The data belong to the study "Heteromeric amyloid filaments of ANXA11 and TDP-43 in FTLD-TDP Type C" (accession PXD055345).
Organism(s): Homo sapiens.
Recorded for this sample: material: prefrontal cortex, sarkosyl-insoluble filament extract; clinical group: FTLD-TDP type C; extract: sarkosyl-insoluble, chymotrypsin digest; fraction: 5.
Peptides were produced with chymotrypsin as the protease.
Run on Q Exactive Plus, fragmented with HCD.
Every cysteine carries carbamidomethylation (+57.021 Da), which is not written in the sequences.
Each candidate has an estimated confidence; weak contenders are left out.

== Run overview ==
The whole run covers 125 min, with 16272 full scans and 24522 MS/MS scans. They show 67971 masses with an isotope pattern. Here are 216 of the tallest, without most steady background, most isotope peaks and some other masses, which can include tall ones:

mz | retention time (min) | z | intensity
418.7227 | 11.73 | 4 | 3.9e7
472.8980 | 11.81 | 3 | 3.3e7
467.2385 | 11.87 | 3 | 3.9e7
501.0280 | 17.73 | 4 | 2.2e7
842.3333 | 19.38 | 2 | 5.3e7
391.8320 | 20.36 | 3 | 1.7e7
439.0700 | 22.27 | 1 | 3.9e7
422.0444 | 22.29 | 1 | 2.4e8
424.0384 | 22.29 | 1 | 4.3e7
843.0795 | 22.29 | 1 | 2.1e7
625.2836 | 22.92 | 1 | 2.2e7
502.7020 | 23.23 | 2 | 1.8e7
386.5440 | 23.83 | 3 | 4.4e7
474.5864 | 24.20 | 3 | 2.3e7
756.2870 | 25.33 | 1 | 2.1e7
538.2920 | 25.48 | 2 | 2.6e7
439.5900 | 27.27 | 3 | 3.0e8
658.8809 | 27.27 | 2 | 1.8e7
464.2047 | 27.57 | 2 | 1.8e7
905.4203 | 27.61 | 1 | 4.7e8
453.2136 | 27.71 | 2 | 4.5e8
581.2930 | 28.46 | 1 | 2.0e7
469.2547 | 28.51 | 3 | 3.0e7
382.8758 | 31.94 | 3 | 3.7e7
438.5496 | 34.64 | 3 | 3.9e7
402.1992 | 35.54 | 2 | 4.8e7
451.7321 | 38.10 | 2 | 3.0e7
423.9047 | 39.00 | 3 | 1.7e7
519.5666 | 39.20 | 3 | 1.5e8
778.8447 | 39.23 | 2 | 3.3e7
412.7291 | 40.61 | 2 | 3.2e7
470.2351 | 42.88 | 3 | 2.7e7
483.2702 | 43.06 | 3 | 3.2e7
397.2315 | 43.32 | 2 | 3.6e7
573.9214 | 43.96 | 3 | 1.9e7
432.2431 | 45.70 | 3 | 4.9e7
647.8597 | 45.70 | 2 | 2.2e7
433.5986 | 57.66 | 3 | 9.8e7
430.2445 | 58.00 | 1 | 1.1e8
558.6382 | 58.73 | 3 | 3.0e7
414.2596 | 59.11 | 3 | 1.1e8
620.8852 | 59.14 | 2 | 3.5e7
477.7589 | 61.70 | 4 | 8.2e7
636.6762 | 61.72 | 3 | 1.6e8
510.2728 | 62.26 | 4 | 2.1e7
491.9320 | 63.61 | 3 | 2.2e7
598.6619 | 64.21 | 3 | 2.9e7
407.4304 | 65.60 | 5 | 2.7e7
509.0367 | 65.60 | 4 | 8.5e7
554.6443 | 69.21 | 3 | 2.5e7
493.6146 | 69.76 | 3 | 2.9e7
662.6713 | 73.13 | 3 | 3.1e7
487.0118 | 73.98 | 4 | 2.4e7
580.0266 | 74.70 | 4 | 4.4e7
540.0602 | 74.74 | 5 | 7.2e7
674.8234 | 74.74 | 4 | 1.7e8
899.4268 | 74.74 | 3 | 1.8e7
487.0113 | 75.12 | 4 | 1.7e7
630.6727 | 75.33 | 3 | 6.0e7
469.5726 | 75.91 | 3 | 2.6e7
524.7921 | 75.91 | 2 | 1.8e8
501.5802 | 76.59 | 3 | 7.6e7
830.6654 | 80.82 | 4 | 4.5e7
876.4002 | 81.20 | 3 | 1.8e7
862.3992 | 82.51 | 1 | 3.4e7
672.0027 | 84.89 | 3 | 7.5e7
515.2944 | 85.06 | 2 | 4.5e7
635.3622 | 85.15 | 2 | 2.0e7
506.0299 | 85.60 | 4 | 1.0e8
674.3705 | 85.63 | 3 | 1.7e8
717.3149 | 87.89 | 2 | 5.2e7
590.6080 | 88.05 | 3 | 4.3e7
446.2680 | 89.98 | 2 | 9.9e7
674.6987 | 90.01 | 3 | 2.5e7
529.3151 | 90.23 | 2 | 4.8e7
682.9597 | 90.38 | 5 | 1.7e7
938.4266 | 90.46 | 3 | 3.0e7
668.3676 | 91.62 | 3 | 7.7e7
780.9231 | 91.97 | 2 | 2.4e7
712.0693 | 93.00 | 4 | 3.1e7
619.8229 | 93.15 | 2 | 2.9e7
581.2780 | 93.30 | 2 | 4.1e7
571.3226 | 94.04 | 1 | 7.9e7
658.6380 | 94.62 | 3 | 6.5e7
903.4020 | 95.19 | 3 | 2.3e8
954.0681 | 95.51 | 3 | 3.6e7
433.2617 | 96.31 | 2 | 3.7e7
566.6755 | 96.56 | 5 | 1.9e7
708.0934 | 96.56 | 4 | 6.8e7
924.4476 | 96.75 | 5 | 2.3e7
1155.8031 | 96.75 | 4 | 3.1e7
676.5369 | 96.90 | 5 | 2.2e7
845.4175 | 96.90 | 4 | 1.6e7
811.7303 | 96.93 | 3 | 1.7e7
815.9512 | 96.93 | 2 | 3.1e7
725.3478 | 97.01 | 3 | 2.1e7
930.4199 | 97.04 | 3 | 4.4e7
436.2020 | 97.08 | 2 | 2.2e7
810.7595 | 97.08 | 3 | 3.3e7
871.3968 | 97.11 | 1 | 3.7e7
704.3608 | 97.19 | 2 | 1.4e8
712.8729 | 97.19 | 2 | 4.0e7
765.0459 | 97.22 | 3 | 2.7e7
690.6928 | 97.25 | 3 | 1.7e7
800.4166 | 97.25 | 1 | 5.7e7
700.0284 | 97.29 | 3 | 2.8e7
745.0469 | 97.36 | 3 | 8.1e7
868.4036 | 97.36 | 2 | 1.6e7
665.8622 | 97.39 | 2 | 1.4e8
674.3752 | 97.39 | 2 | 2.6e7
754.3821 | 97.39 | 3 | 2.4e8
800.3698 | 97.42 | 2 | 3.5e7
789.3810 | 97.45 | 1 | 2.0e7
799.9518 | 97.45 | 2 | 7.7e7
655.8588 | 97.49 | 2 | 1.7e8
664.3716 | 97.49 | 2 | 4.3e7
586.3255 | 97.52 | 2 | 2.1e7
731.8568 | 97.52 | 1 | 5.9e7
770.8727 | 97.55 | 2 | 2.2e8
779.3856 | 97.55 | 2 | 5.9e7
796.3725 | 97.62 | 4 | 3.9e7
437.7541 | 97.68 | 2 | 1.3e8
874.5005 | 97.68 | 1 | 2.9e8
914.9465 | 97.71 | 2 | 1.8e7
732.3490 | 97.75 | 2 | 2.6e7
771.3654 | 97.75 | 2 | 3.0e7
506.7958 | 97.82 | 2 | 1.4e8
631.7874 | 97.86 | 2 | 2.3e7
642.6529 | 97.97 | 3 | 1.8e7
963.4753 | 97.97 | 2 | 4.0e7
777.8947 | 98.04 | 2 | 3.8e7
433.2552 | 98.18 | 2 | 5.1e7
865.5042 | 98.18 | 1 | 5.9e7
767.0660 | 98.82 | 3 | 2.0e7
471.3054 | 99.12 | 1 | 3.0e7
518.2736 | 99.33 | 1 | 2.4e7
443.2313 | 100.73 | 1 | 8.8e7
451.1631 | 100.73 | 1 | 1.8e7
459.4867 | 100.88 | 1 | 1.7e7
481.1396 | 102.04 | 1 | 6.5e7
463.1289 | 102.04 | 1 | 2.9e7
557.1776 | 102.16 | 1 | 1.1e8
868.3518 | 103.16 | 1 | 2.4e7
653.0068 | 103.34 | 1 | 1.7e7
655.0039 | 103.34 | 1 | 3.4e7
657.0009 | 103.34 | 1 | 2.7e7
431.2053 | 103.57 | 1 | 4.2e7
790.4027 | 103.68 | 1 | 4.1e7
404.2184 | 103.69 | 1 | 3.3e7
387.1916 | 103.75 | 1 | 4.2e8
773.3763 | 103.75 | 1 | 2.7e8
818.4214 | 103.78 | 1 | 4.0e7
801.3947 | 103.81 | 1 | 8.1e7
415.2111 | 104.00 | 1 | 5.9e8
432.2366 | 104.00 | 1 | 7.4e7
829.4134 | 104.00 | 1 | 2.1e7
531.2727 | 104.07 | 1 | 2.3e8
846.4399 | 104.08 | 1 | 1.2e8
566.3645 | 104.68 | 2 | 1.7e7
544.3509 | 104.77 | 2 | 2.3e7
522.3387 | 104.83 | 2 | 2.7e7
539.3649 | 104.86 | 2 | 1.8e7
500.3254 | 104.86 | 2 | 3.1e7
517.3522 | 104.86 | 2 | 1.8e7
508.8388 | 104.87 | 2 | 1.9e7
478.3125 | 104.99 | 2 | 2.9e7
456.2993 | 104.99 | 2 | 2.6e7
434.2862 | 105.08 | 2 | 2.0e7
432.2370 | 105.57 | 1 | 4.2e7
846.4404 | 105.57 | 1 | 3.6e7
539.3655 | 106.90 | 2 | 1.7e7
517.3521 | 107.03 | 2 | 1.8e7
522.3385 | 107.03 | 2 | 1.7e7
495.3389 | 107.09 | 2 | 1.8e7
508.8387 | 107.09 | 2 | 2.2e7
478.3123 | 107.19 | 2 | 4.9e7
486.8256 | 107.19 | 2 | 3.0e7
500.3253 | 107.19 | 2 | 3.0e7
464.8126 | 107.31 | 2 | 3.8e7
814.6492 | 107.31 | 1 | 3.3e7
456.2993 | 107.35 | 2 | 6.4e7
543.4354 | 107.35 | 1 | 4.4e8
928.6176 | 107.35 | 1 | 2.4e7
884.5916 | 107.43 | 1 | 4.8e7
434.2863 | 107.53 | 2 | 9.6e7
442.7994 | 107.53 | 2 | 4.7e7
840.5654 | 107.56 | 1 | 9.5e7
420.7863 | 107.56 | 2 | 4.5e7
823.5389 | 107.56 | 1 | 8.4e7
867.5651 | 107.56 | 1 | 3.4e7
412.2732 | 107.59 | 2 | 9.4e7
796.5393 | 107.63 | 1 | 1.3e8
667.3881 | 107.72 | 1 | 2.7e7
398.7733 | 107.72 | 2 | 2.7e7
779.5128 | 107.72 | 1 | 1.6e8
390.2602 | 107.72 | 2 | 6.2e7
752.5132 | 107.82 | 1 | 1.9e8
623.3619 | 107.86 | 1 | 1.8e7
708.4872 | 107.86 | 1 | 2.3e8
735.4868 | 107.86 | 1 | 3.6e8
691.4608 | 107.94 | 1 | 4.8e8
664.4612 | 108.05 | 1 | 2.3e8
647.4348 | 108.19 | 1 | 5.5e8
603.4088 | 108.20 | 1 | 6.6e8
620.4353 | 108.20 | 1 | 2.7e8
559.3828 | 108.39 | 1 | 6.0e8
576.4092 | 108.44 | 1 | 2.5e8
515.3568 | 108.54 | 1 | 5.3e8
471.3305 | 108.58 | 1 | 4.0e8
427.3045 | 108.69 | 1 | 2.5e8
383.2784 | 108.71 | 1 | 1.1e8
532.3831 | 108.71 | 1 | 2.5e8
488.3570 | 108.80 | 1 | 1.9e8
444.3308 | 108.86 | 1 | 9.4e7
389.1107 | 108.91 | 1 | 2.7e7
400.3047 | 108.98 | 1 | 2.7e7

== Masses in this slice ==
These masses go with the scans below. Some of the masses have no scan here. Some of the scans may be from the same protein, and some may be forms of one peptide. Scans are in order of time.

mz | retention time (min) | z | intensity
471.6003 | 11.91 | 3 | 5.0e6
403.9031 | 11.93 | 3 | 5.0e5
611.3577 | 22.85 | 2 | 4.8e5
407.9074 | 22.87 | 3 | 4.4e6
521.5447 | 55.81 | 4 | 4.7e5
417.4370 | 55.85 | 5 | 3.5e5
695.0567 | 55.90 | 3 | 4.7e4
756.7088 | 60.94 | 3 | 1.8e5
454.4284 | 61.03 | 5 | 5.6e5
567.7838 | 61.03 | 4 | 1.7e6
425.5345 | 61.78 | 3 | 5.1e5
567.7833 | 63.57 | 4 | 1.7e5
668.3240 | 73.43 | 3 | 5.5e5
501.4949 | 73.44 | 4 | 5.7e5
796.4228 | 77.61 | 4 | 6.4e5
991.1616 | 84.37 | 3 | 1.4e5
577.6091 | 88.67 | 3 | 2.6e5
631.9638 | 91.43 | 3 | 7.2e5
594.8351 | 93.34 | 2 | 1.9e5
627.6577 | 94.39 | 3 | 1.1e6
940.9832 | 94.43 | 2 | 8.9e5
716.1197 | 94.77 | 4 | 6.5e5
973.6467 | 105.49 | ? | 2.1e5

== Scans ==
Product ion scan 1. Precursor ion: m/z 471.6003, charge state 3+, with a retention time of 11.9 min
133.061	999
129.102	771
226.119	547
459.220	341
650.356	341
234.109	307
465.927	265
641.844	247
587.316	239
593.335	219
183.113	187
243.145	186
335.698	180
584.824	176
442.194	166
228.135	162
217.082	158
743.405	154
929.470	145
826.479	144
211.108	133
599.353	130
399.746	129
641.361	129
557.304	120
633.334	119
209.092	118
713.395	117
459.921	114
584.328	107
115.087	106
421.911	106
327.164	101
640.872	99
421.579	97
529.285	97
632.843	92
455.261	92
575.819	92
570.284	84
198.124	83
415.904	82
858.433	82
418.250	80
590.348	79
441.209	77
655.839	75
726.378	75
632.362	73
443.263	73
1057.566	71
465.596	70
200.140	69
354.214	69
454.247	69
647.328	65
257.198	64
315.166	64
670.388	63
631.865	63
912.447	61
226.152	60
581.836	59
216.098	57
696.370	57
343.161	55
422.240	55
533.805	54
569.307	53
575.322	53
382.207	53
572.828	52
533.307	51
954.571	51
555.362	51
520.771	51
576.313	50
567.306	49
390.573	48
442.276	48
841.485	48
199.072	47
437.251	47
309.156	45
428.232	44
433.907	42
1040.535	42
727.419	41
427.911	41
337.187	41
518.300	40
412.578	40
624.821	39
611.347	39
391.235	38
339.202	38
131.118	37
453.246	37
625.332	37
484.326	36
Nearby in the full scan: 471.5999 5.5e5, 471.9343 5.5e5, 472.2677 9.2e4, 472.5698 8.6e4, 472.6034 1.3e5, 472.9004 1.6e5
Fragment assignments: 133.06 [y1] | 234.11 [y2] | 459.22 [y4] | 587.32 [y5] | 743.41 [y7] | 858.43 [y8] | 929.47 [y9] | 1057.57 [y10] | 529.29 [y10 2+] | 593.34 [y11 2+] | 650.36 [y12 2+] | 433.91 [y12 3+] | 228.14 [b2] | 484.33 [b4] | 555.36 [b5] | 670.39 [b6] | 335.70 [b6 2+] | 826.48 [b8] | 954.57 [b9] | 590.35 [b11 2+] | 640.87 [b12 2+] | 216.10 [y2-H2O] | 217.08 [y2-NH3] | 441.21 [y4-H2O] | 442.19 [y4-NH3] | 569.31 [y5-H2O] | 570.28 [y5-NH3] | 726.38 [y7-NH3] | 912.45 [y9-NH3] | 1040.54 [y10-NH3] | 520.77 [y10-NH3 2+] | 584.33 [y11-H2O 2+] | 584.82 [y11-NH3 2+] | 641.84 [y12-NH3 2+] | 211.11 [b2-NH3] | 339.20 [b3-NH3] | 581.84 [b11-NH3 2+] | 631.87 [b12-H2O 2+] | 632.36 [b12-NH3 2+] | 200.14 [a2] | 465.60 [precursor-H2O 3+] | 465.93 [precursor-NH3 3+] | 198.12 [int(PQ-CO)] | 226.12 [int(PQ)] | 243.15 [int(NK)] | 257.20 [int(KK)] | 309.16 [int(PQT-H2O)] | 315.17 [int(KAD)] | 327.16 [int(PQT)] | 343.16 [int(ADGV)] | 354.21 [int(KPQ)] | 442.28 [int(NKKA)] | 443.26 [int(KKAD)] | 455.26 [int(KPQT)]
Match: LNKKADGVKPQTN
Reliability: 99%
Runners-up: none found
Source protein: Calcium/calmodulin-dependent protein kinase type II subunit beta (CAMK2B, Q13554)

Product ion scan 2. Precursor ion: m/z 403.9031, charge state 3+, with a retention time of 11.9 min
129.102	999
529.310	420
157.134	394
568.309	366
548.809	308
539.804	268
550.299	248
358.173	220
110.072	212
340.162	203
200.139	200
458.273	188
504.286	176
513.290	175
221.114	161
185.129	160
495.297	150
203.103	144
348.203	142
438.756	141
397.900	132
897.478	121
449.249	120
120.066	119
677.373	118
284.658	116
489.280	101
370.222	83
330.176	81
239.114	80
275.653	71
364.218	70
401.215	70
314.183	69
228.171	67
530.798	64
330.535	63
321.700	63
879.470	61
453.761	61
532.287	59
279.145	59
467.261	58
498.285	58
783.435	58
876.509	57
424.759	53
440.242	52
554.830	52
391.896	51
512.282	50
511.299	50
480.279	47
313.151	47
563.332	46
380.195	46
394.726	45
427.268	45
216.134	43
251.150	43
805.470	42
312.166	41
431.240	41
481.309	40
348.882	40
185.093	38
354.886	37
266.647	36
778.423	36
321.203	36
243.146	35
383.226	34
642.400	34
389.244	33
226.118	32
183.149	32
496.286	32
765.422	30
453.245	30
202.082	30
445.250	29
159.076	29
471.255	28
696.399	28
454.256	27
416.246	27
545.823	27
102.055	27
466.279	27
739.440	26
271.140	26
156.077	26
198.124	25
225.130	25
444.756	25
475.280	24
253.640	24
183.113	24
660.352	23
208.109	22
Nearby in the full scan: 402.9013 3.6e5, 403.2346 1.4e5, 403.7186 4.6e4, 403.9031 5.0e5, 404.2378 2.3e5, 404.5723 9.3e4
Fragment assignments: 120.07 [y1] | 221.11 [y2] | 358.17 [y3] | 471.26 [y4] | 568.31 [y5] | 284.66 [y5 2+] | 696.40 [y6] | 783.44 [y7] | 897.48 [y8] | 449.25 [y8 2+] | 513.29 [y9 2+] | 548.81 [y10 2+] | 185.13 [b2] | 427.27 [b4] | 642.40 [b6] | 321.70 [b6 2+] | 739.44 [b7] | 370.22 [b7 2+] | 495.30 [b9 2+] | 545.82 [b10 2+] | 102.06 [y1-H2O] | 203.10 [y2-H2O] | 340.16 [y3-H2O] | 453.25 [y4-H2O] | 550.30 [y5-H2O] | 275.65 [y5-H2O 2+] | 765.42 [y7-H2O] | 879.47 [y8-H2O] | 440.24 [y8-H2O 2+] | 504.29 [y9-H2O 2+] | 539.80 [y10-H2O 2+] | 496.29 [b5-H2O] | 157.13 [a2] | 397.90 [precursor-H2O 3+] | 198.12 [int(SK-H2O)] | 200.14 [int(AK)] | 202.08 [int(NS)] | 216.13 [int(SK)] | 239.11 [int(HT)] | 243.15 [int(KN)] | 251.15 [int(IH)] | 312.17 [int(KNS-H2O)] | 314.18 [int(AKN)] | 330.18 [int(KNS)] | 348.20 [int(PIH)] | 401.22 [int(AKNS)] | 458.27 [int(KNSK)] | 110.07 [imm(H)]
Match: LAKNSKPIHTT
Reliability: 99%
Runners-up: none found
Source protein: Calcium/calmodulin-dependent protein kinase type II subunit beta (CAMK2B, Q13554)

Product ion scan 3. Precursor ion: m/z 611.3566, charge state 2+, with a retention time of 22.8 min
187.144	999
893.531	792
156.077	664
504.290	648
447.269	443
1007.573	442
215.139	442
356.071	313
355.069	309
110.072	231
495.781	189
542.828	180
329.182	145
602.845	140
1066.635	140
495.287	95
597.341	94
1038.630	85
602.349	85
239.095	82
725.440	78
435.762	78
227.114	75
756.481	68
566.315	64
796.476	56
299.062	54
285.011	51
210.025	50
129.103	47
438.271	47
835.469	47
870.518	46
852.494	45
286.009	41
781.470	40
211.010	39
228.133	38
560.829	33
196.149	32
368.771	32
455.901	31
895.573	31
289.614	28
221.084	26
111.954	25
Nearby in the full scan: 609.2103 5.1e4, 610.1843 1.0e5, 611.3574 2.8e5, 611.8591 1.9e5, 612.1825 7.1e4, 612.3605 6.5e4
Fragment assignments: 156.08 [y1] | 227.11 [y2] | 597.34 [y5] | 725.44 [y6] | 796.48 [y7] | 893.53 [y8] | 447.27 [y8 2+] | 1007.57 [y9] | 504.29 [y9 2+] | 560.83 [y10 2+] | 215.14 [b2] | 329.18 [b3] | 781.47 [b7] | 1066.64 [b10] | 495.29 [y9-H2O 2+] | 495.78 [y9-NH3 2+] | 187.14 [a2] | 602.35 [precursor-H2O 2+] | 602.85 [precursor-NH3 2+] | 228.13 [int(IN)] | 110.07 [imm(H)]
Match: TINPAKRITAH
Reliability: 99%
Runners-up: none found
Source protein: Calcium/calmodulin-dependent protein kinase type II subunit beta (CAMK2B, Q13554)

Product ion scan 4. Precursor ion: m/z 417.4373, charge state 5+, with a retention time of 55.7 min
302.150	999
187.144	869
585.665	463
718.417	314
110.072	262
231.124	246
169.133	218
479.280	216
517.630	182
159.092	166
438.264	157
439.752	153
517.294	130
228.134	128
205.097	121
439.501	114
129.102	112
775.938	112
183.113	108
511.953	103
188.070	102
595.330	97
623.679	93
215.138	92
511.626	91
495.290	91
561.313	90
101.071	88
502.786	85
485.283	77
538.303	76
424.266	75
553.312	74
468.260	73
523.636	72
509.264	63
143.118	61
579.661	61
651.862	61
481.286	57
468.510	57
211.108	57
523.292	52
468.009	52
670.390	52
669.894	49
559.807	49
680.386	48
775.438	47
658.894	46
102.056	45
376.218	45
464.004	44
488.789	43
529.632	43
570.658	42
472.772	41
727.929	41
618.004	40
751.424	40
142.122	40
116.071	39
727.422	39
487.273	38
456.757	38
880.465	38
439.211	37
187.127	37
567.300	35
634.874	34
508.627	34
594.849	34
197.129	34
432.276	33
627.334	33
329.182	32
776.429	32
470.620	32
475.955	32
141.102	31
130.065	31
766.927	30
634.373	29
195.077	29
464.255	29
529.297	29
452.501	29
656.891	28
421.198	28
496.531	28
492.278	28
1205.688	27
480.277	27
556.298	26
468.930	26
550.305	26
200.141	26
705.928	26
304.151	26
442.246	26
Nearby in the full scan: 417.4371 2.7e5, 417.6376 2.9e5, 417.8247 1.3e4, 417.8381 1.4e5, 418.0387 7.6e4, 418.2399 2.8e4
Fragment assignments: 205.10 [y1] | 302.15 [y2] | 439.21 [y3] | 567.30 [y4] | 680.39 [y5] | 751.42 [y6] | 376.22 [y6 2+] | 880.47 [y7] | 509.26 [y8 2+] | 529.63 [y13 3+] | 553.31 [y14 3+] | 585.67 [y15 3+] | 623.68 [y16 3+] | 215.14 [b2] | 329.18 [b3] | 421.20 [y3-H2O] | 197.13 [b2-H2O] | 187.14 [a2] | 200.14 [int(AK)] | 228.13 [int(IN)] | 102.06 [imm(E)] | 110.07 [imm(H)] | 159.09 [imm(W)]
Match: TINPAKRITAHEALKHPW
Reliability: 99%
Runners-up: none found
Source protein: Calcium/calmodulin-dependent protein kinase type II subunit beta (CAMK2B, Q13554)

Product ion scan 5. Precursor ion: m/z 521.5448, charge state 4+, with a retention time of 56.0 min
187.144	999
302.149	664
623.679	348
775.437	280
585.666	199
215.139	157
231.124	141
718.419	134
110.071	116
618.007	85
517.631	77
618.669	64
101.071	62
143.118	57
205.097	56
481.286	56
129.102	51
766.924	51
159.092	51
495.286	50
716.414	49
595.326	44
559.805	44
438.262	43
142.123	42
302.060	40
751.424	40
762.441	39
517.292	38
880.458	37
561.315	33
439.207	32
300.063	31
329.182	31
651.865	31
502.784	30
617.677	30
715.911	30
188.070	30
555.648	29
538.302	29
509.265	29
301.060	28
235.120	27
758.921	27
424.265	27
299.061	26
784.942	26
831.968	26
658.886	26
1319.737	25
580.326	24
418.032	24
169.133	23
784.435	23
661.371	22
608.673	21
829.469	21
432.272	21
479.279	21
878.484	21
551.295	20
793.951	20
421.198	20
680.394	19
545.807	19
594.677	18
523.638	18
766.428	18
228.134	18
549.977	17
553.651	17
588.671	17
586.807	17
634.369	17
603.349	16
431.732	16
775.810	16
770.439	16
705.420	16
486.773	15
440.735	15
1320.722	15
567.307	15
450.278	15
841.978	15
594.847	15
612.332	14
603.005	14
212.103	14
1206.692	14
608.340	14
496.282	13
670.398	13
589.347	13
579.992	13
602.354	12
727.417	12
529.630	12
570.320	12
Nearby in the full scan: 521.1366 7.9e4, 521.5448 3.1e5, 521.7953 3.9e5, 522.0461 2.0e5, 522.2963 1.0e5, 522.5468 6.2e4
The same neutral mass as scan 4, at another charge and at about the same time. Shared peaks include that scan's y4, y5, y6, y7, y8 2+, y13 3+, y15 3+ and y16 3+.
Fragment assignments: 205.10 [y1] | 302.15 [y2] | 439.21 [y3] | 567.31 [y4] | 680.39 [y5] | 751.42 [y6] | 880.46 [y7] | 440.74 [y7 2+] | 509.27 [y8 2+] | 793.95 [y13 2+] | 529.63 [y13 3+] | 829.47 [y14 2+] | 585.67 [y15 3+] | 623.68 [y16 3+] | 661.37 [y17 3+] | 496.28 [y17 4+] | 215.14 [b2] | 329.18 [b3] | 602.35 [b11 2+] | 758.92 [b14 2+] | 594.68 [b16 3+] | 421.20 [y3-H2O] | 431.73 [y7-H2O 2+] | 784.94 [y13-H2O 2+] | 608.34 [b6-NH3] | 187.14 [a2] | 517.29 [precursor-NH3 4+] | 212.10 [int(NP)] | 228.13 [int(IN)] | 235.12 [int(HP)] | 110.07 [imm(H)] | 159.09 [imm(W)]
Match: TINPAKRITAHEALKHPW
Reliability: 99%
Runners-up: none found
Source protein: Calcium/calmodulin-dependent protein kinase type II subunit beta (CAMK2B, Q13554)

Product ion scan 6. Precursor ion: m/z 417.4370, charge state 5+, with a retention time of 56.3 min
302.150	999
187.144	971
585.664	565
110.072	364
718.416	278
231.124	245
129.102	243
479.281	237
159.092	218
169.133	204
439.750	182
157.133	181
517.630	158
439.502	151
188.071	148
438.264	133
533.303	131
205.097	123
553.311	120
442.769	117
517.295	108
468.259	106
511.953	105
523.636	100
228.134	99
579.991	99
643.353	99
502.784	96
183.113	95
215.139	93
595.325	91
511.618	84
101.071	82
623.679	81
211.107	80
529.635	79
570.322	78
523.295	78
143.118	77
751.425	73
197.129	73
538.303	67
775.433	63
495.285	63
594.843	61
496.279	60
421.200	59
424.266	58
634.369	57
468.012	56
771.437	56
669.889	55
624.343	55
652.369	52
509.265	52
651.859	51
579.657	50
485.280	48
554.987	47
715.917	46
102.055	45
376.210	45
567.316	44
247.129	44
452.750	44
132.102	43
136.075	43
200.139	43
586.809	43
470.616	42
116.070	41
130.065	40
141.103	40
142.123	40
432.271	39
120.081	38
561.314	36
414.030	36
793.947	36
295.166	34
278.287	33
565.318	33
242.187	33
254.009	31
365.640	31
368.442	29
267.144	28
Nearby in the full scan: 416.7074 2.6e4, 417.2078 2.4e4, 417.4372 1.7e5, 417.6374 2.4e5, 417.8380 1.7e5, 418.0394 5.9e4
The same neutral mass as scan 5, at another charge and at about the same time. Shared peaks include scan 5's y1, y2, y6, y8 2+, y13 2+, y13 3+, y15 3+ and y16 3+.
Fragment assignments: 205.10 [y1] | 302.15 [y2] | 751.43 [y6] | 509.27 [y8 2+] | 793.95 [y13 2+] | 529.64 [y13 3+] | 553.31 [y14 3+] | 585.66 [y15 3+] | 623.68 [y16 3+] | 215.14 [b2] | 421.20 [y3-H2O] | 197.13 [b2-H2O] | 187.14 [a2] | 414.03 [precursor-NH3 5+] | 200.14 [int(AK)] | 228.13 [int(IN)] | 242.19 [int(LK)] | 102.06 [imm(E)] | 110.07 [imm(H)] | 159.09 [imm(W)]
Match: TINPAKRITAHEALKHPW
Reliability: 99%
Runners-up: none found
Source protein: Calcium/calmodulin-dependent protein kinase type II subunit beta (CAMK2B, Q13554)

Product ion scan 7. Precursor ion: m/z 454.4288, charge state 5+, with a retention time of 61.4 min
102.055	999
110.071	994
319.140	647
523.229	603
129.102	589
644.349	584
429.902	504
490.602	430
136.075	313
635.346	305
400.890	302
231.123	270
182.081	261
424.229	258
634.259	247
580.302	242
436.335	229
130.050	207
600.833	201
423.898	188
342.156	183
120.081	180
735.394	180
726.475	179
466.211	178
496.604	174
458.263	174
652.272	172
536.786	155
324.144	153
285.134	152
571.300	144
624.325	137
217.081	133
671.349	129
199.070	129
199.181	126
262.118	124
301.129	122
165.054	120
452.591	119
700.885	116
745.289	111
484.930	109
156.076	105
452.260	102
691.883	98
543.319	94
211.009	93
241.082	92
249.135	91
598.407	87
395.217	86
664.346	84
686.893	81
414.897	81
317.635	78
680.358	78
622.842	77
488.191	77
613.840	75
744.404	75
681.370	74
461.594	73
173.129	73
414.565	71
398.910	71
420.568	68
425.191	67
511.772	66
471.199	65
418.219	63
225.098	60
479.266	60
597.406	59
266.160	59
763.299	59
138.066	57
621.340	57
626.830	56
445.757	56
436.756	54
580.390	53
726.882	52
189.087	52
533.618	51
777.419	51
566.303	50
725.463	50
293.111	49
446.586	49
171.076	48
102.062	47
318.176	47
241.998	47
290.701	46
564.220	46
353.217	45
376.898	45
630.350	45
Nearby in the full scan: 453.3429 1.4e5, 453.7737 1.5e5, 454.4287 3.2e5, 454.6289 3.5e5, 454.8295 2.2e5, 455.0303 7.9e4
Fragment assignments: 182.08 [y1] | 319.14 [y2] | 466.21 [y3] | 523.23 [y4] | 262.12 [y4 2+] | 652.27 [y5] | 266.16 [b2] | 543.32 [b9 2+] | 600.83 [b10 2+] | 400.89 [b10 3+] | 644.35 [b11 2+] | 429.90 [b11 3+] | 700.89 [b12 2+] | 744.40 [b13 2+] | 496.60 [b13 3+] | 301.13 [y2-H2O] | 634.26 [y5-H2O] | 317.64 [y5-H2O 2+] | 763.30 [y6-H2O] | 249.14 [b2-NH3] | 635.35 [b11-H2O 2+] | 691.88 [b12-H2O 2+] | 189.09 [int(SE-CO)] | 199.07 [int(SE-H2O)] | 217.08 [int(SE)] | 225.10 [int(HS)] | 285.13 [int(FH)] | 342.16 [int(GFH)] | 471.20 [int(EGFH)] | 102.06 [imm(E)] | 110.07 [imm(H)] | 120.08 [imm(F)] | 136.08 [imm(Y)]
Match: KHSNIVRLHDSISEEGFHY
Reliability: 99%
Runners-up: none found
Source protein: Calcium/calmodulin-dependent protein kinase type II subunit beta (CAMK2B, Q13554)

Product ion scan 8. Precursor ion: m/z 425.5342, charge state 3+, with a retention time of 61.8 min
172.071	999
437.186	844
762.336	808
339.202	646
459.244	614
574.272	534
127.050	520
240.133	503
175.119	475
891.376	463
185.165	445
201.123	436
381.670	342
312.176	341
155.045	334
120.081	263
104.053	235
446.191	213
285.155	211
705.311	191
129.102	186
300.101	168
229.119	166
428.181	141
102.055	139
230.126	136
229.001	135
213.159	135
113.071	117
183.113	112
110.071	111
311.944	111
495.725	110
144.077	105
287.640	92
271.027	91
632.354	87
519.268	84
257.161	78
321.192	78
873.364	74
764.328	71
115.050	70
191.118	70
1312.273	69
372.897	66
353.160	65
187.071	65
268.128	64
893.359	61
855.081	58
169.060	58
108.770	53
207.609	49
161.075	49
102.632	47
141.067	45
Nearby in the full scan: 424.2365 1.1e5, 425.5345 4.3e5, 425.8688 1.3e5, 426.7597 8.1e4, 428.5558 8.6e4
Fragment assignments: 175.12 [y1] | 312.18 [y2] | 459.24 [y3] | 230.13 [y3 2+] | 574.27 [y4] | 287.64 [y4 2+] | 705.31 [y5] | 353.16 [y5 2+] | 762.34 [y6] | 381.67 [y6 2+] | 891.38 [y7] | 446.19 [y7 2+] | 495.73 [y8 2+] | 172.07 [b2] | 285.16 [b3] | 873.36 [y7-H2O] | 437.19 [y7-H2O 2+] | 155.05 [b2-NH3] | 268.13 [b3-NH3] | 144.08 [a2] | 257.16 [a3] | 169.06 [int(EG-H2O)] | 185.17 [int(LV-CO)] | 187.07 [int(EG)] | 201.12 [int(VE-CO)] | 213.16 [int(LV)] | 229.12 [int(VE)] | 102.06 [imm(E)] | 104.05 [imm(M)] | 110.07 [imm(H)] | 120.08 [imm(F)]
Match: GNLVEGMDFHR
Reliability: 99%
Runners-up: none found
Source protein: Calcium/calmodulin-dependent protein kinase type II subunit beta (CAMK2B, Q13554) (or a close relative)

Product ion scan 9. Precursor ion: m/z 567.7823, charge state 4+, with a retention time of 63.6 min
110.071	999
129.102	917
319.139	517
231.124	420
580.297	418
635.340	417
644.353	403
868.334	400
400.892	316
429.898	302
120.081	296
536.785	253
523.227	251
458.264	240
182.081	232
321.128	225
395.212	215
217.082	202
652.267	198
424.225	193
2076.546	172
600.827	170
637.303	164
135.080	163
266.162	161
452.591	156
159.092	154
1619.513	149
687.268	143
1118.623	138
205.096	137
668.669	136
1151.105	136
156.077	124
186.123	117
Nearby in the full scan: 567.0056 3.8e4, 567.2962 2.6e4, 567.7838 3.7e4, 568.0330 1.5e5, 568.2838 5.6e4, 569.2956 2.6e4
Same neutral mass as scan 7, at another charge, but 2 min later. Recurring here: that scan's b10 2+, b10 3+, b11 2+, b11 3+, y1, y2, y4 and y5.
Fragment assignments: 182.08 [y1] | 319.14 [y2] | 523.23 [y4] | 652.27 [y5] | 868.33 [y7] | 266.16 [b2] | 600.83 [b10 2+] | 400.89 [b10 3+] | 644.35 [b11 2+] | 429.90 [b11 3+] | 635.34 [b11-H2O 2+] | 205.10 [int(GF)] | 217.08 [int(SE)] | 110.07 [imm(H)] | 120.08 [imm(F)]
Match: KHSNIVRLHDSISEEGFHY
Reliability: 90%
Runners-up: none found
Source protein: Calcium/calmodulin-dependent protein kinase type II subunit beta (CAMK2B, Q13554)

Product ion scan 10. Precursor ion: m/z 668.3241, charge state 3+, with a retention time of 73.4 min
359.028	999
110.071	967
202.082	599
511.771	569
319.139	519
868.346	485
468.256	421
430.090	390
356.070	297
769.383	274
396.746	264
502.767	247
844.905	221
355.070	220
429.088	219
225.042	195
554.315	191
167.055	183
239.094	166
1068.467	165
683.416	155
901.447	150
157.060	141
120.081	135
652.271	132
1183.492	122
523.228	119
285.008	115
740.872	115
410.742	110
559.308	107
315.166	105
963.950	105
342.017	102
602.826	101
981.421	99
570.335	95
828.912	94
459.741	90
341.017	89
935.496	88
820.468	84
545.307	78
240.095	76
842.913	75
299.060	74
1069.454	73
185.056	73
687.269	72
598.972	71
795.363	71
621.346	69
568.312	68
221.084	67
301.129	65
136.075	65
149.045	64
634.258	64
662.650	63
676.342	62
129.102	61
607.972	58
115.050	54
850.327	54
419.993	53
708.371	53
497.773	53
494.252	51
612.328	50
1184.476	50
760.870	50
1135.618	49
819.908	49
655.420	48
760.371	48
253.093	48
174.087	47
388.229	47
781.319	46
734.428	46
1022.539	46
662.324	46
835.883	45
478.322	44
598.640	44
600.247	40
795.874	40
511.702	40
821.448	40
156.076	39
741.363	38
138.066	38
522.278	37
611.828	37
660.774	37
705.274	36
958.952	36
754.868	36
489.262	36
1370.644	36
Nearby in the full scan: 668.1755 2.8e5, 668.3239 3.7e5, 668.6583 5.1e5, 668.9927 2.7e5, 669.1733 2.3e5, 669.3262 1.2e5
Against scan 9, the neutral mass is about 265.15 Da lighter. Recurring here: scan 9's y2, y4, y5 and y7. Moved by the same mass, divided by the ion's charge: scan 9's b10 2+ to 468.26 (b8 2+ here), b11 2+ to 511.77 (b9 2+ here).
Fragment assignments: 319.14 [y2] | 523.23 [y4] | 652.27 [y5] | 781.32 [y6] | 868.35 [y7] | 981.42 [y8] | 1068.47 [y9] | 1183.49 [y10] | 660.77 [y11 2+] | 795.36 [y13 2+] | 844.91 [y14 2+] | 901.45 [y15 2+] | 202.08 [b2] | 315.17 [b3] | 570.34 [b5] | 683.42 [b6] | 820.47 [b7] | 410.74 [b7 2+] | 935.50 [b8] | 468.26 [b8 2+] | 1022.54 [b9] | 511.77 [b9 2+] | 1135.62 [b10] | 568.31 [b10 2+] | 611.83 [b11 2+] | 676.34 [b12 2+] | 740.87 [b13 2+] | 769.38 [b14 2+] | 842.91 [b15 2+] | 301.13 [y2-H2O] | 634.26 [y5-H2O] | 850.33 [y7-H2O] | 835.88 [y14-H2O 2+] | 185.06 [b2-NH3] | 459.74 [b8-NH3 2+] | 502.77 [b9-H2O 2+] | 559.31 [b10-H2O 2+] | 602.83 [b11-H2O 2+] | 760.37 [b14-H2O 2+] | 760.87 [b14-NH3 2+] | 174.09 [a2] | 655.42 [a6] | 662.32 [precursor-H2O 3+] | 662.65 [precursor-NH3 3+] | 253.09 [int(HD)] | 522.28 [int(RLHD)] | 110.07 [imm(H)] | 120.08 [imm(F)] | 136.08 [imm(Y)] | 612.33 [b11 2+ isotope]
Match: SNIVRLHDSISEEGFHY
Reliability: 99%
Runners-up: none found
Source protein: Calcium/calmodulin-dependent protein kinase type II subunit beta (CAMK2B, Q13554)

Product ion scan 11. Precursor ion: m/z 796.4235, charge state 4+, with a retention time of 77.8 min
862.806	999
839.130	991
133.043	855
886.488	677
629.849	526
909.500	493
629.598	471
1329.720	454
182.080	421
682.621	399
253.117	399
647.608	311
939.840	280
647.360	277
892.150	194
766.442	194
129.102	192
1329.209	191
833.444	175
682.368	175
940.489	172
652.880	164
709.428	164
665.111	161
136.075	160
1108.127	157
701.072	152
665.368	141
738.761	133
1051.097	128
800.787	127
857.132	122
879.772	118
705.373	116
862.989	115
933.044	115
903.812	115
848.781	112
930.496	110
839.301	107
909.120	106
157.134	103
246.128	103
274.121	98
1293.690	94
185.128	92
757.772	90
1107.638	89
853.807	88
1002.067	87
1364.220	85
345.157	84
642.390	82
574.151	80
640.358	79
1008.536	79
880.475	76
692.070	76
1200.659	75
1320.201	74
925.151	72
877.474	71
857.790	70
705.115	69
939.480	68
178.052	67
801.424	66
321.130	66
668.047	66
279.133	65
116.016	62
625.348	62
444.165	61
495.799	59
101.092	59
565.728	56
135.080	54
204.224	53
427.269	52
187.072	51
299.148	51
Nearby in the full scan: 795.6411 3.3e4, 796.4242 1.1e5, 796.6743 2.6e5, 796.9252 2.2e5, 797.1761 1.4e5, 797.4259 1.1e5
Against scan 2, the neutral mass is about 1972.98 Da heavier. Recurring here: scan 2's b2, b4 and b6.
Fragment assignments: 182.08 [y1] | 253.12 [y2] | 185.13 [b2] | 427.27 [b4] | 642.39 [b6] | 652.88 [b12 2+] | 709.43 [b13 2+] | 766.44 [b14 2+] | 933.04 [b17 2+] | 668.05 [b18 3+] | 1051.10 [b19 2+] | 701.07 [b19 3+] | 1107.64 [b20 2+] | 738.76 [b20 3+] | 757.77 [b21 3+] | 1200.66 [b22 2+] | 800.79 [b22 3+] | 839.13 [b23 3+] | 1293.69 [b24 2+] | 862.81 [b24 3+] | 1329.21 [b25 2+] | 886.49 [b25 3+] | 939.84 [b26 3+] | 1320.20 [b25-H2O 2+] | 157.13 [a2] | 187.07 [int(GE)] | 246.13 [int(CI-CO)] | 274.12 [int(CI)] | 345.16 [int(ACI)] | 133.04 [imm(C(cam))] | 136.08 [imm(Y)] | 1329.72 [b25 2+ isotope]
Match: LAKNSKPIHTTILNPHVHVIGEDAACIAY
Reliability: 99%
Runners-up: none found
Source protein: Calcium/calmodulin-dependent protein kinase type II subunit beta (CAMK2B, Q13554)

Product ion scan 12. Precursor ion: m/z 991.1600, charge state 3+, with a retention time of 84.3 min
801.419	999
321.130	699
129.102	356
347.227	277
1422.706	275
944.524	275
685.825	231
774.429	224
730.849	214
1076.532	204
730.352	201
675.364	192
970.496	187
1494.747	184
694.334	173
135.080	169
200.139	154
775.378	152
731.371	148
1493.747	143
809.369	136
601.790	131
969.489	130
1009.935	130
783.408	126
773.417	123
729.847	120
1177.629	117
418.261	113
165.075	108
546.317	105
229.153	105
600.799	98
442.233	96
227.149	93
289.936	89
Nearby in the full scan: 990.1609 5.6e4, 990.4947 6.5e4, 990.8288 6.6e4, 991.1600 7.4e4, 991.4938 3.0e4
Fragment assignments: 347.23 [y3] | 418.26 [y4] | 546.32 [y5] | 675.36 [y6] | 774.43 [y7] | 944.52 [y9] | 801.42 [b8] | 969.49 [b10] | 730.85 [b15 2+] | 783.41 [b8-H2O] | 773.42 [a8] | 970.50 [b10 isotope]
Match: SVGRQTTAPATMSTAASGTTM(+15.99)GLVEQAKSL as its M+3 isotope
Reliability: 75%
Runners-up: SVGRQTTAPATM(+15.99)STAASGTTMGLVEQAKSL as its M+3 isotope (confidence 15%)
Source protein: Calcium/calmodulin-dependent protein kinase type II subunit beta (CAMK2B, Q13554)

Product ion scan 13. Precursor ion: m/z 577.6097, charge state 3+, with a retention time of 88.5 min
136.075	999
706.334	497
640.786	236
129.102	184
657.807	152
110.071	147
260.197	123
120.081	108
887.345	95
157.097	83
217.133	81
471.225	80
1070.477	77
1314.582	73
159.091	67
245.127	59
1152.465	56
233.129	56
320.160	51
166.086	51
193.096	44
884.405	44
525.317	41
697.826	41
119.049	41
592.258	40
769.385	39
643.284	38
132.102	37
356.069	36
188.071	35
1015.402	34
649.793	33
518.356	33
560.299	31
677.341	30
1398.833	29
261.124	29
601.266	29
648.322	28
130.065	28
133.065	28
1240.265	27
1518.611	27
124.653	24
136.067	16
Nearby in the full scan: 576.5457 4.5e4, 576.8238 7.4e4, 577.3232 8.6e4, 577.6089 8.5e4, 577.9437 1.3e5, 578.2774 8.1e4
Fragment assignments: 132.10 [y1] | 260.20 [y2] | 525.32 [y4] | 769.39 [y6] | 884.41 [y7] | 1070.48 [y8] | 657.81 [y10 2+] | 706.33 [y11 2+] | 471.23 [y11 3+] | 157.10 [b2] | 320.16 [b3] | 697.83 [y11-NH3 2+] | 129.10 [a2] | 217.13 [int(PF-CO)] | 233.13 [int(YP-CO)] | 245.13 [int(PF)] | 261.12 [int(YP)] | 643.28 [int(PPFWD)] | 110.07 [imm(H)] | 120.08 [imm(F)] | 136.08 [imm(Y)] | 159.09 [imm(W)]
Match: VGYPPFWDEDQHKL
Reliability: 99%
Runners-up: none found
Source protein: Calcium/calmodulin-dependent protein kinase type II subunit beta (CAMK2B, Q13554) (or a close relative)

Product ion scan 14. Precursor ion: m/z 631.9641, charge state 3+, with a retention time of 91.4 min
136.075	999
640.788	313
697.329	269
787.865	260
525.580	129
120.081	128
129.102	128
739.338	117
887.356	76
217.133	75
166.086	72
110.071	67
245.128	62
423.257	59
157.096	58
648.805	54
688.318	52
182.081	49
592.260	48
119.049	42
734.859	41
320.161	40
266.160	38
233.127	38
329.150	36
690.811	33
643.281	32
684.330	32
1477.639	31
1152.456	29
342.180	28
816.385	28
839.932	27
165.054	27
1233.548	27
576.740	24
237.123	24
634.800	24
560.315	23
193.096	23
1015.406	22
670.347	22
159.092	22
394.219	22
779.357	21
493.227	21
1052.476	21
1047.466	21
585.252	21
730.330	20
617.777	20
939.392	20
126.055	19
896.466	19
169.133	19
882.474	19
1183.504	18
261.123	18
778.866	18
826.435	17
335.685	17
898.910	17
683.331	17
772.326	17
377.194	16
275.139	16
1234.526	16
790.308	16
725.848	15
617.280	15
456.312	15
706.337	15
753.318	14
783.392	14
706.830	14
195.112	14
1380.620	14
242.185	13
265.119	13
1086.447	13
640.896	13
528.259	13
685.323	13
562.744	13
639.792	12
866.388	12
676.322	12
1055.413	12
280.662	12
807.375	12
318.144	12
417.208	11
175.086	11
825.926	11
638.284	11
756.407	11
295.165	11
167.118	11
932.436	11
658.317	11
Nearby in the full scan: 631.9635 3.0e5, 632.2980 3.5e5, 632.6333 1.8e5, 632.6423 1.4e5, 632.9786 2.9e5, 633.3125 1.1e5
Relative to scan 13, the neutral mass is about 163.06 Da heavier. Recurring here: scan 13's b2 and b3. Shifted by that mass: scan 13's y1 to 295.17 (y2 here), y2 to 423.26 (y3 here), y6 to 932.44 (y7 here), y7 to 1047.47 (y8 here), y8 to 1233.55 (y9 here).
Fragment assignments: 182.08 [y1] | 295.17 [y2] | 423.26 [y3] | 560.32 [y4] | 280.66 [y4 2+] | 932.44 [y7] | 1047.47 [y8] | 1233.55 [y9] | 617.28 [y9 2+] | 1380.62 [y10] | 690.81 [y10 2+] | 739.34 [y11 2+] | 787.87 [y12 2+] | 525.58 [y12 3+] | 157.10 [b2] | 320.16 [b3] | 417.21 [b4] | 730.33 [y11-H2O 2+] | 778.87 [y12-H2O 2+] | 779.36 [y12-NH3 2+] | 129.10 [a2] | 167.12 [int(PP-CO)] | 195.11 [int(PP)] | 217.13 [int(PF-CO)] | 233.13 [int(YP-CO)] | 242.19 [int(KL)] | 245.13 [int(PF)] | 261.12 [int(YP)] | 266.16 [int(HK)] | 318.14 [int(GYP)] | 342.18 [int(PPF)] | 394.22 [int(QHK)] | 528.26 [int(PPFW)] | 643.28 [int(PPFWD)] | 772.33 [int(PPFWDE)] | 110.07 [imm(H)] | 120.08 [imm(F)] | 136.08 [imm(Y)] | 159.09 [imm(W)] | 617.78 [y9 2+ isotope]
Match: VGYPPFWDEDQHKLY
Reliability: 99%
Runners-up: none found
Source protein: Calcium/calmodulin-dependent protein kinase type II subunit beta (CAMK2B, Q13554) (or a close relative)

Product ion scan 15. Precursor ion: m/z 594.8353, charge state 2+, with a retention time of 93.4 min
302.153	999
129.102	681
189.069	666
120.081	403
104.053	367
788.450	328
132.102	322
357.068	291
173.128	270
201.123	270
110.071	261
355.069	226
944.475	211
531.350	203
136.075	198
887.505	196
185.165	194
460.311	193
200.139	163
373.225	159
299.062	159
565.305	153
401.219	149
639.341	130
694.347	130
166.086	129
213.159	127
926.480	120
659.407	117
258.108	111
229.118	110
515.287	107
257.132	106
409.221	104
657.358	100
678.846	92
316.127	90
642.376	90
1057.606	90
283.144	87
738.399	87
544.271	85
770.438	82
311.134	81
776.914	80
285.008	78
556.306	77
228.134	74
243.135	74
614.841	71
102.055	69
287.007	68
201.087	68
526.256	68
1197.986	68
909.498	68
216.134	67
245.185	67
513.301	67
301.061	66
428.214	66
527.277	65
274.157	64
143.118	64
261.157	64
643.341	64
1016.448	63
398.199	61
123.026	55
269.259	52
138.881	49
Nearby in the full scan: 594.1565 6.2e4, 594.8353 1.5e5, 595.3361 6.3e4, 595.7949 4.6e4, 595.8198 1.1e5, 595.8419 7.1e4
Fragment assignments: 132.10 [y1] | 245.19 [y2] | 460.31 [y4] | 531.35 [y5] | 659.41 [y6] | 788.45 [y7] | 887.51 [y8] | 1057.61 [y10] | 189.07 [b2] | 302.15 [b3] | 401.22 [b4] | 944.48 [b9] | 642.38 [y6-NH3] | 770.44 [y7-H2O] | 926.48 [b9-H2O] | 274.16 [a3] | 373.23 [a4] | 428.21 [int(VEQA)] | 102.06 [imm(E)] | 104.05 [imm(M)]
Match: MGLVEQAKSLL
Reliability: 99%
Runners-up: none found
Source protein: Calcium/calmodulin-dependent protein kinase type II subunit beta (CAMK2B, Q13554)

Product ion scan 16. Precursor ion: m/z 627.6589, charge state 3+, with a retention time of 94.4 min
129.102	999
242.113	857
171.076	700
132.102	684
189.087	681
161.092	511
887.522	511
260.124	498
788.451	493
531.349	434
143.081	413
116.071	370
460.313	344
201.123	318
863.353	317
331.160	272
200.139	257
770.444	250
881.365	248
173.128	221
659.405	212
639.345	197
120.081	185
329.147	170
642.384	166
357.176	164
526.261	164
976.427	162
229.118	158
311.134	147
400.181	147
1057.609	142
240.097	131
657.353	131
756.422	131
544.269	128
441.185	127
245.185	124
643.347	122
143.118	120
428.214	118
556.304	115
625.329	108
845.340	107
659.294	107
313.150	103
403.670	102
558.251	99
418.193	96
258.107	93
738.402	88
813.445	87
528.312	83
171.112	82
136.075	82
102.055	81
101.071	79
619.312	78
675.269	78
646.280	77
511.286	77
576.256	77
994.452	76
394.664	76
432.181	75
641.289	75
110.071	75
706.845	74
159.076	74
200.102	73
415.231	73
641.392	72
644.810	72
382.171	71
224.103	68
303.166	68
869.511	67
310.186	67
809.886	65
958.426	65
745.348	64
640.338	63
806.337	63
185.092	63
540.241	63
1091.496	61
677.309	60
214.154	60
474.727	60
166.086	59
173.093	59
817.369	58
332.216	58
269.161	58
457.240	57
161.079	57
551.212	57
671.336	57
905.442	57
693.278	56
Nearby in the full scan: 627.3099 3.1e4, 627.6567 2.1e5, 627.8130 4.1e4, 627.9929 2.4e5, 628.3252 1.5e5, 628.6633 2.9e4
Relative to scan 15, the neutral mass is about 692.30 Da heavier. Recurring here: that scan's y1, y2, y4, y5, y6, y7, y8 and y10. Moved by the same mass: that scan's b2 to 881.37 (b10 here), b3 to 994.45 (b11 here).
Fragment assignments: 132.10 [y1] | 245.19 [y2] | 332.22 [y3] | 460.31 [y4] | 531.35 [y5] | 659.41 [y6] | 788.45 [y7] | 887.52 [y8] | 1057.61 [y10] | 189.09 [b2] | 260.12 [b3] | 331.16 [b4] | 418.19 [b5] | 576.26 [b7] | 677.31 [b8] | 881.37 [b10] | 994.45 [b11] | 641.39 [y6-H2O] | 642.38 [y6-NH3] | 770.44 [y7-H2O] | 869.51 [y8-H2O] | 171.08 [b2-H2O] | 242.11 [b3-H2O] | 313.15 [b4-H2O] | 400.18 [b5-H2O] | 558.25 [b7-H2O] | 659.29 [b8-H2O] | 806.34 [b9-H2O] | 817.37 [b10-CH4SO] | 863.35 [b10-H2O] | 976.43 [b11-H2O] | 809.89 [b17-H2O 2+] | 161.09 [a2] | 303.17 [a4] | 143.08 [int(AA)] | 143.12 [int(GL-CO)] | 159.08 [int(AS)] | 171.11 [int(GL)] | 173.09 [int(TA)] | 173.13 [int(SL-CO)] | 200.10 [int(QA)] | 200.14 [int(AK)] | 201.12 [int(SL)] | 229.12 [int(VE)] | 240.10 [int(EQ-H2O)] | 258.11 [int(EQ)] | 311.13 [int(EQA-H2O)] | 329.15 [int(EQA)] | 357.18 [int(VEQ)] | 415.23 [int(QAKS)] | 428.21 [int(VEQA)] | 457.24 [int(EQAK)] | 101.07 [imm(Q)] | 102.06 [imm(E)]
Match: STAASGTTM(+15.99)GLVEQAKSLL
Reliability: 99%
Runners-up: none found
Source protein: Calcium/calmodulin-dependent protein kinase type II subunit beta (CAMK2B, Q13554)

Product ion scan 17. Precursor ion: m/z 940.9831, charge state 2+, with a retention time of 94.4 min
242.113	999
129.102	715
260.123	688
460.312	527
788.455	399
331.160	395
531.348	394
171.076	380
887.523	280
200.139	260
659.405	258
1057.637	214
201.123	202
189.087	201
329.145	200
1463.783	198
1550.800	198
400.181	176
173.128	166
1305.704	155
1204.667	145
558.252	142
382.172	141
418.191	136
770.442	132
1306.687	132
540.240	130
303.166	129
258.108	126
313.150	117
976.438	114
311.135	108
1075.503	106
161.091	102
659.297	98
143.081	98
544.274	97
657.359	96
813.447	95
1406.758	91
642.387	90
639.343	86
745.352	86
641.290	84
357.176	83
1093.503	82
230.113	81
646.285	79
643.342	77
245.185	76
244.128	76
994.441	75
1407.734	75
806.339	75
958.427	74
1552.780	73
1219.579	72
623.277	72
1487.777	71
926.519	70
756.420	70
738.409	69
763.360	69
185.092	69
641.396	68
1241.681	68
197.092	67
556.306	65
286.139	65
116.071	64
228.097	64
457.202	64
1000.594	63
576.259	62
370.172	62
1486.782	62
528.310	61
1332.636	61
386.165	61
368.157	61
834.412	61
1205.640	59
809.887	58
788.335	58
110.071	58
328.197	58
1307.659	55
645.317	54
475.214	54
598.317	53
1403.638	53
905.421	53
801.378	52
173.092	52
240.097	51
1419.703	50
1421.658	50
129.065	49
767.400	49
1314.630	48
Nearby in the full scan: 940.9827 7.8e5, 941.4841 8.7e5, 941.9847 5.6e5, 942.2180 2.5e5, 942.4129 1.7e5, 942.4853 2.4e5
Same neutral mass as scan 16, at another charge and at about the same time. Recurring here: that scan's b7, b11, y2, y4, y5, y6, y7 and y8.
Fragment assignments: 245.19 [y2] | 460.31 [y4] | 531.35 [y5] | 659.41 [y6] | 788.46 [y7] | 887.52 [y8] | 1000.59 [y9] | 1057.64 [y10] | 1204.67 [y11] | 1305.70 [y12] | 1406.76 [y13] | 1463.78 [y14] | 1550.80 [y15] | 189.09 [b2] | 260.12 [b3] | 331.16 [b4] | 418.19 [b5] | 475.21 [b6] | 576.26 [b7] | 994.44 [b11] | 1093.50 [b12] | 1421.66 [b15] | 641.40 [y6-H2O] | 642.39 [y6-NH3] | 770.44 [y7-H2O] | 767.40 [y15-NH3 2+] | 171.08 [b2-H2O] | 242.11 [b3-H2O] | 313.15 [b4-H2O] | 400.18 [b5-H2O] | 457.20 [b6-H2O] | 558.25 [b7-H2O] | 659.30 [b8-H2O] | 806.34 [b9-H2O] | 976.44 [b11-H2O] | 1075.50 [b12-H2O] | 1403.64 [b15-H2O] | 809.89 [b17-H2O 2+] | 161.09 [a2] | 303.17 [a4] | 143.08 [int(AA)] | 173.09 [int(TA)] | 173.13 [int(SL-CO)] | 200.14 [int(AK)] | 201.12 [int(SL)] | 230.11 [int(AAS)] | 240.10 [int(EQ-H2O)] | 244.13 [int(TAA)] | 258.11 [int(EQ)] | 311.14 [int(EQA-H2O)] | 328.20 [int(QAK)] | 329.15 [int(EQA)] | 357.18 [int(VEQ)]
Match: STAASGTTM(+15.99)GLVEQAKSLL
Reliability: 99%
Runners-up: none found
Source protein: Calcium/calmodulin-dependent protein kinase type II subunit beta (CAMK2B, Q13554)

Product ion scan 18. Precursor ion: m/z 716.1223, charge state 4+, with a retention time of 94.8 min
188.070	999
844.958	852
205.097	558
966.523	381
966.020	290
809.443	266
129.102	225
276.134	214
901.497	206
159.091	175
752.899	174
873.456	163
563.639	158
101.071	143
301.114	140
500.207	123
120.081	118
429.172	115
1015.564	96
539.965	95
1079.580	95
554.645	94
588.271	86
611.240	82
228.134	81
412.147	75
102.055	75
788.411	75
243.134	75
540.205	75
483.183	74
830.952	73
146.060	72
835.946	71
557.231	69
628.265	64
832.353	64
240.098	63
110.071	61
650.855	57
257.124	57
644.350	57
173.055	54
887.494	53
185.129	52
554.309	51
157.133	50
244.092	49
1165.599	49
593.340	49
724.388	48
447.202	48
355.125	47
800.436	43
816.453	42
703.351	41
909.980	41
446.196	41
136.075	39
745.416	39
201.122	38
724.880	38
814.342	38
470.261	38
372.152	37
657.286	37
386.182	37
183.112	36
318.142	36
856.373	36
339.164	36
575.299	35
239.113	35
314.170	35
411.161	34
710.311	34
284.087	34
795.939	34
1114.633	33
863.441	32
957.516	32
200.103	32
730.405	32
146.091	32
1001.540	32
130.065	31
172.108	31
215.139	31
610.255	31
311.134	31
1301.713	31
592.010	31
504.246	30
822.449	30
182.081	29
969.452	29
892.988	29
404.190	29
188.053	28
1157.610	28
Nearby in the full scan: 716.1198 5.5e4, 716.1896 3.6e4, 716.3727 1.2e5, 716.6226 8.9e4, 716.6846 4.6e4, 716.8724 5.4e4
Fragment assignments: 205.10 [y1] | 276.13 [y2] | 404.19 [y3] | 832.35 [y7] | 447.20 [b4] | 575.30 [b5] | 703.35 [b7] | 873.46 [b9] | 1001.54 [b10] | 1114.63 [b11] | 593.34 [b12 2+] | 650.86 [b13 2+] | 724.39 [b14 2+] | 752.90 [b15 2+] | 809.44 [b16 2+] | 539.97 [b16 3+] | 844.96 [b17 2+] | 563.64 [b17 3+] | 901.50 [b18 2+] | 966.02 [b19 2+] | 644.35 [b19 3+] | 1015.56 [b20 2+] | 1079.58 [b21 2+] | 1165.60 [b23 2+] | 386.18 [y3-H2O] | 814.34 [y7-H2O] | 800.44 [b16-H2O 2+] | 835.95 [b17-H2O 2+] | 892.99 [b18-NH3 2+] | 957.52 [b19-NH3 2+] | 157.13 [int(LA-CO)] | 172.11 [int(QA-CO)] | 173.06 [int(GD)] | 185.13 [int(LA)] | 200.10 [int(QA)] | 215.14 [int(IE-CO)] | 228.13 [int(VQ)] | 243.13 [int(IE)] | 244.09 [int(DQ)] | 257.12 [int(QQ)] | 301.11 [int(QGD)] | 314.17 [int(AIE)] | 372.15 [int(DQQ)] | 429.17 [int(QGDQ)] | 470.26 [int(IEVQ)] | 101.07 [imm(Q)] | 102.06 [imm(E)] | 120.08 [imm(F)] | 159.09 [imm(W)] | 966.52 [b19 2+ isotope]
Match: ASKCKGAAVKLADFGLAIEVQGDQQAW
Reliability: 99%
Runners-up: none found
Source protein: Calcium/calmodulin-dependent protein kinase type II subunit beta (CAMK2B, Q13554)

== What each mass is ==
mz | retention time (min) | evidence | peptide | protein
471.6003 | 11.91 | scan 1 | LNKKADGVKPQTN | CAMK2B
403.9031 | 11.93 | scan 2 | LAKNSKPIHTT | CAMK2B
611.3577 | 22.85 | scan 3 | TINPAKRITAH | CAMK2B
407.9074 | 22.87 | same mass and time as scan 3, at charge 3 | TINPAKRITAH | CAMK2B
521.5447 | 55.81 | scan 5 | TINPAKRITAHEALKHPW | CAMK2B
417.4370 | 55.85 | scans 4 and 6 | TINPAKRITAHEALKHPW | CAMK2B
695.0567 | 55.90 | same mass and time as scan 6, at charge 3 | TINPAKRITAHEALKHPW | CAMK2B
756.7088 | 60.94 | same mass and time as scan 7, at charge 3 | KHSNIVRLHDSISEEGFHY | CAMK2B
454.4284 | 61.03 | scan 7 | KHSNIVRLHDSISEEGFHY | CAMK2B
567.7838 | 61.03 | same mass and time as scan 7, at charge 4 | KHSNIVRLHDSISEEGFHY | CAMK2B
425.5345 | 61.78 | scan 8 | GNLVEGMDFHR | CAMK2B (or a close relative)
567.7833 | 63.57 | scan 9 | KHSNIVRLHDSISEEGFHY | CAMK2B
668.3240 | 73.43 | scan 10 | SNIVRLHDSISEEGFHY | CAMK2B
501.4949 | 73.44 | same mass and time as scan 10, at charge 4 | SNIVRLHDSISEEGFHY | CAMK2B
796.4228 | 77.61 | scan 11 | LAKNSKPIHTTILNPHVHVIGEDAACIAY | CAMK2B
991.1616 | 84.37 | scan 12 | SVGRQTTAPATMSTAASGTTM(+15.99)GLVEQAKSL as its M+3 isotope (site uncertain) | CAMK2B
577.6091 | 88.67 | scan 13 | VGYPPFWDEDQHKL | CAMK2B (or a close relative)
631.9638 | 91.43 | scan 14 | VGYPPFWDEDQHKLY | CAMK2B (or a close relative)
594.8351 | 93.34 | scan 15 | MGLVEQAKSLL | CAMK2B
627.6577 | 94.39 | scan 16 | STAASGTTM(+15.99)GLVEQAKSLL | CAMK2B
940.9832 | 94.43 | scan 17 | STAASGTTM(+15.99)GLVEQAKSLL | CAMK2B
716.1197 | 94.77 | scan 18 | ASKCKGAAVKLADFGLAIEVQGDQQAW | CAMK2B
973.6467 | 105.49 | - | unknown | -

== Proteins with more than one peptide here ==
- Scans 1, 2, 3, 4, 5, 6, 7, 8, 9, 10, 11, 12, 13, 14, 15, 16, 17 and 18: 14 peptides of Calcium/calmodulin-dependent protein kinase type II subunit beta (CAMK2B, Q13554). These scans cover residues 69-87, 145-171, 209-223, 254-271, 315-357, 574-584 and 591-619 of its 666 residues. 3 of the peptides could also come from a close relative.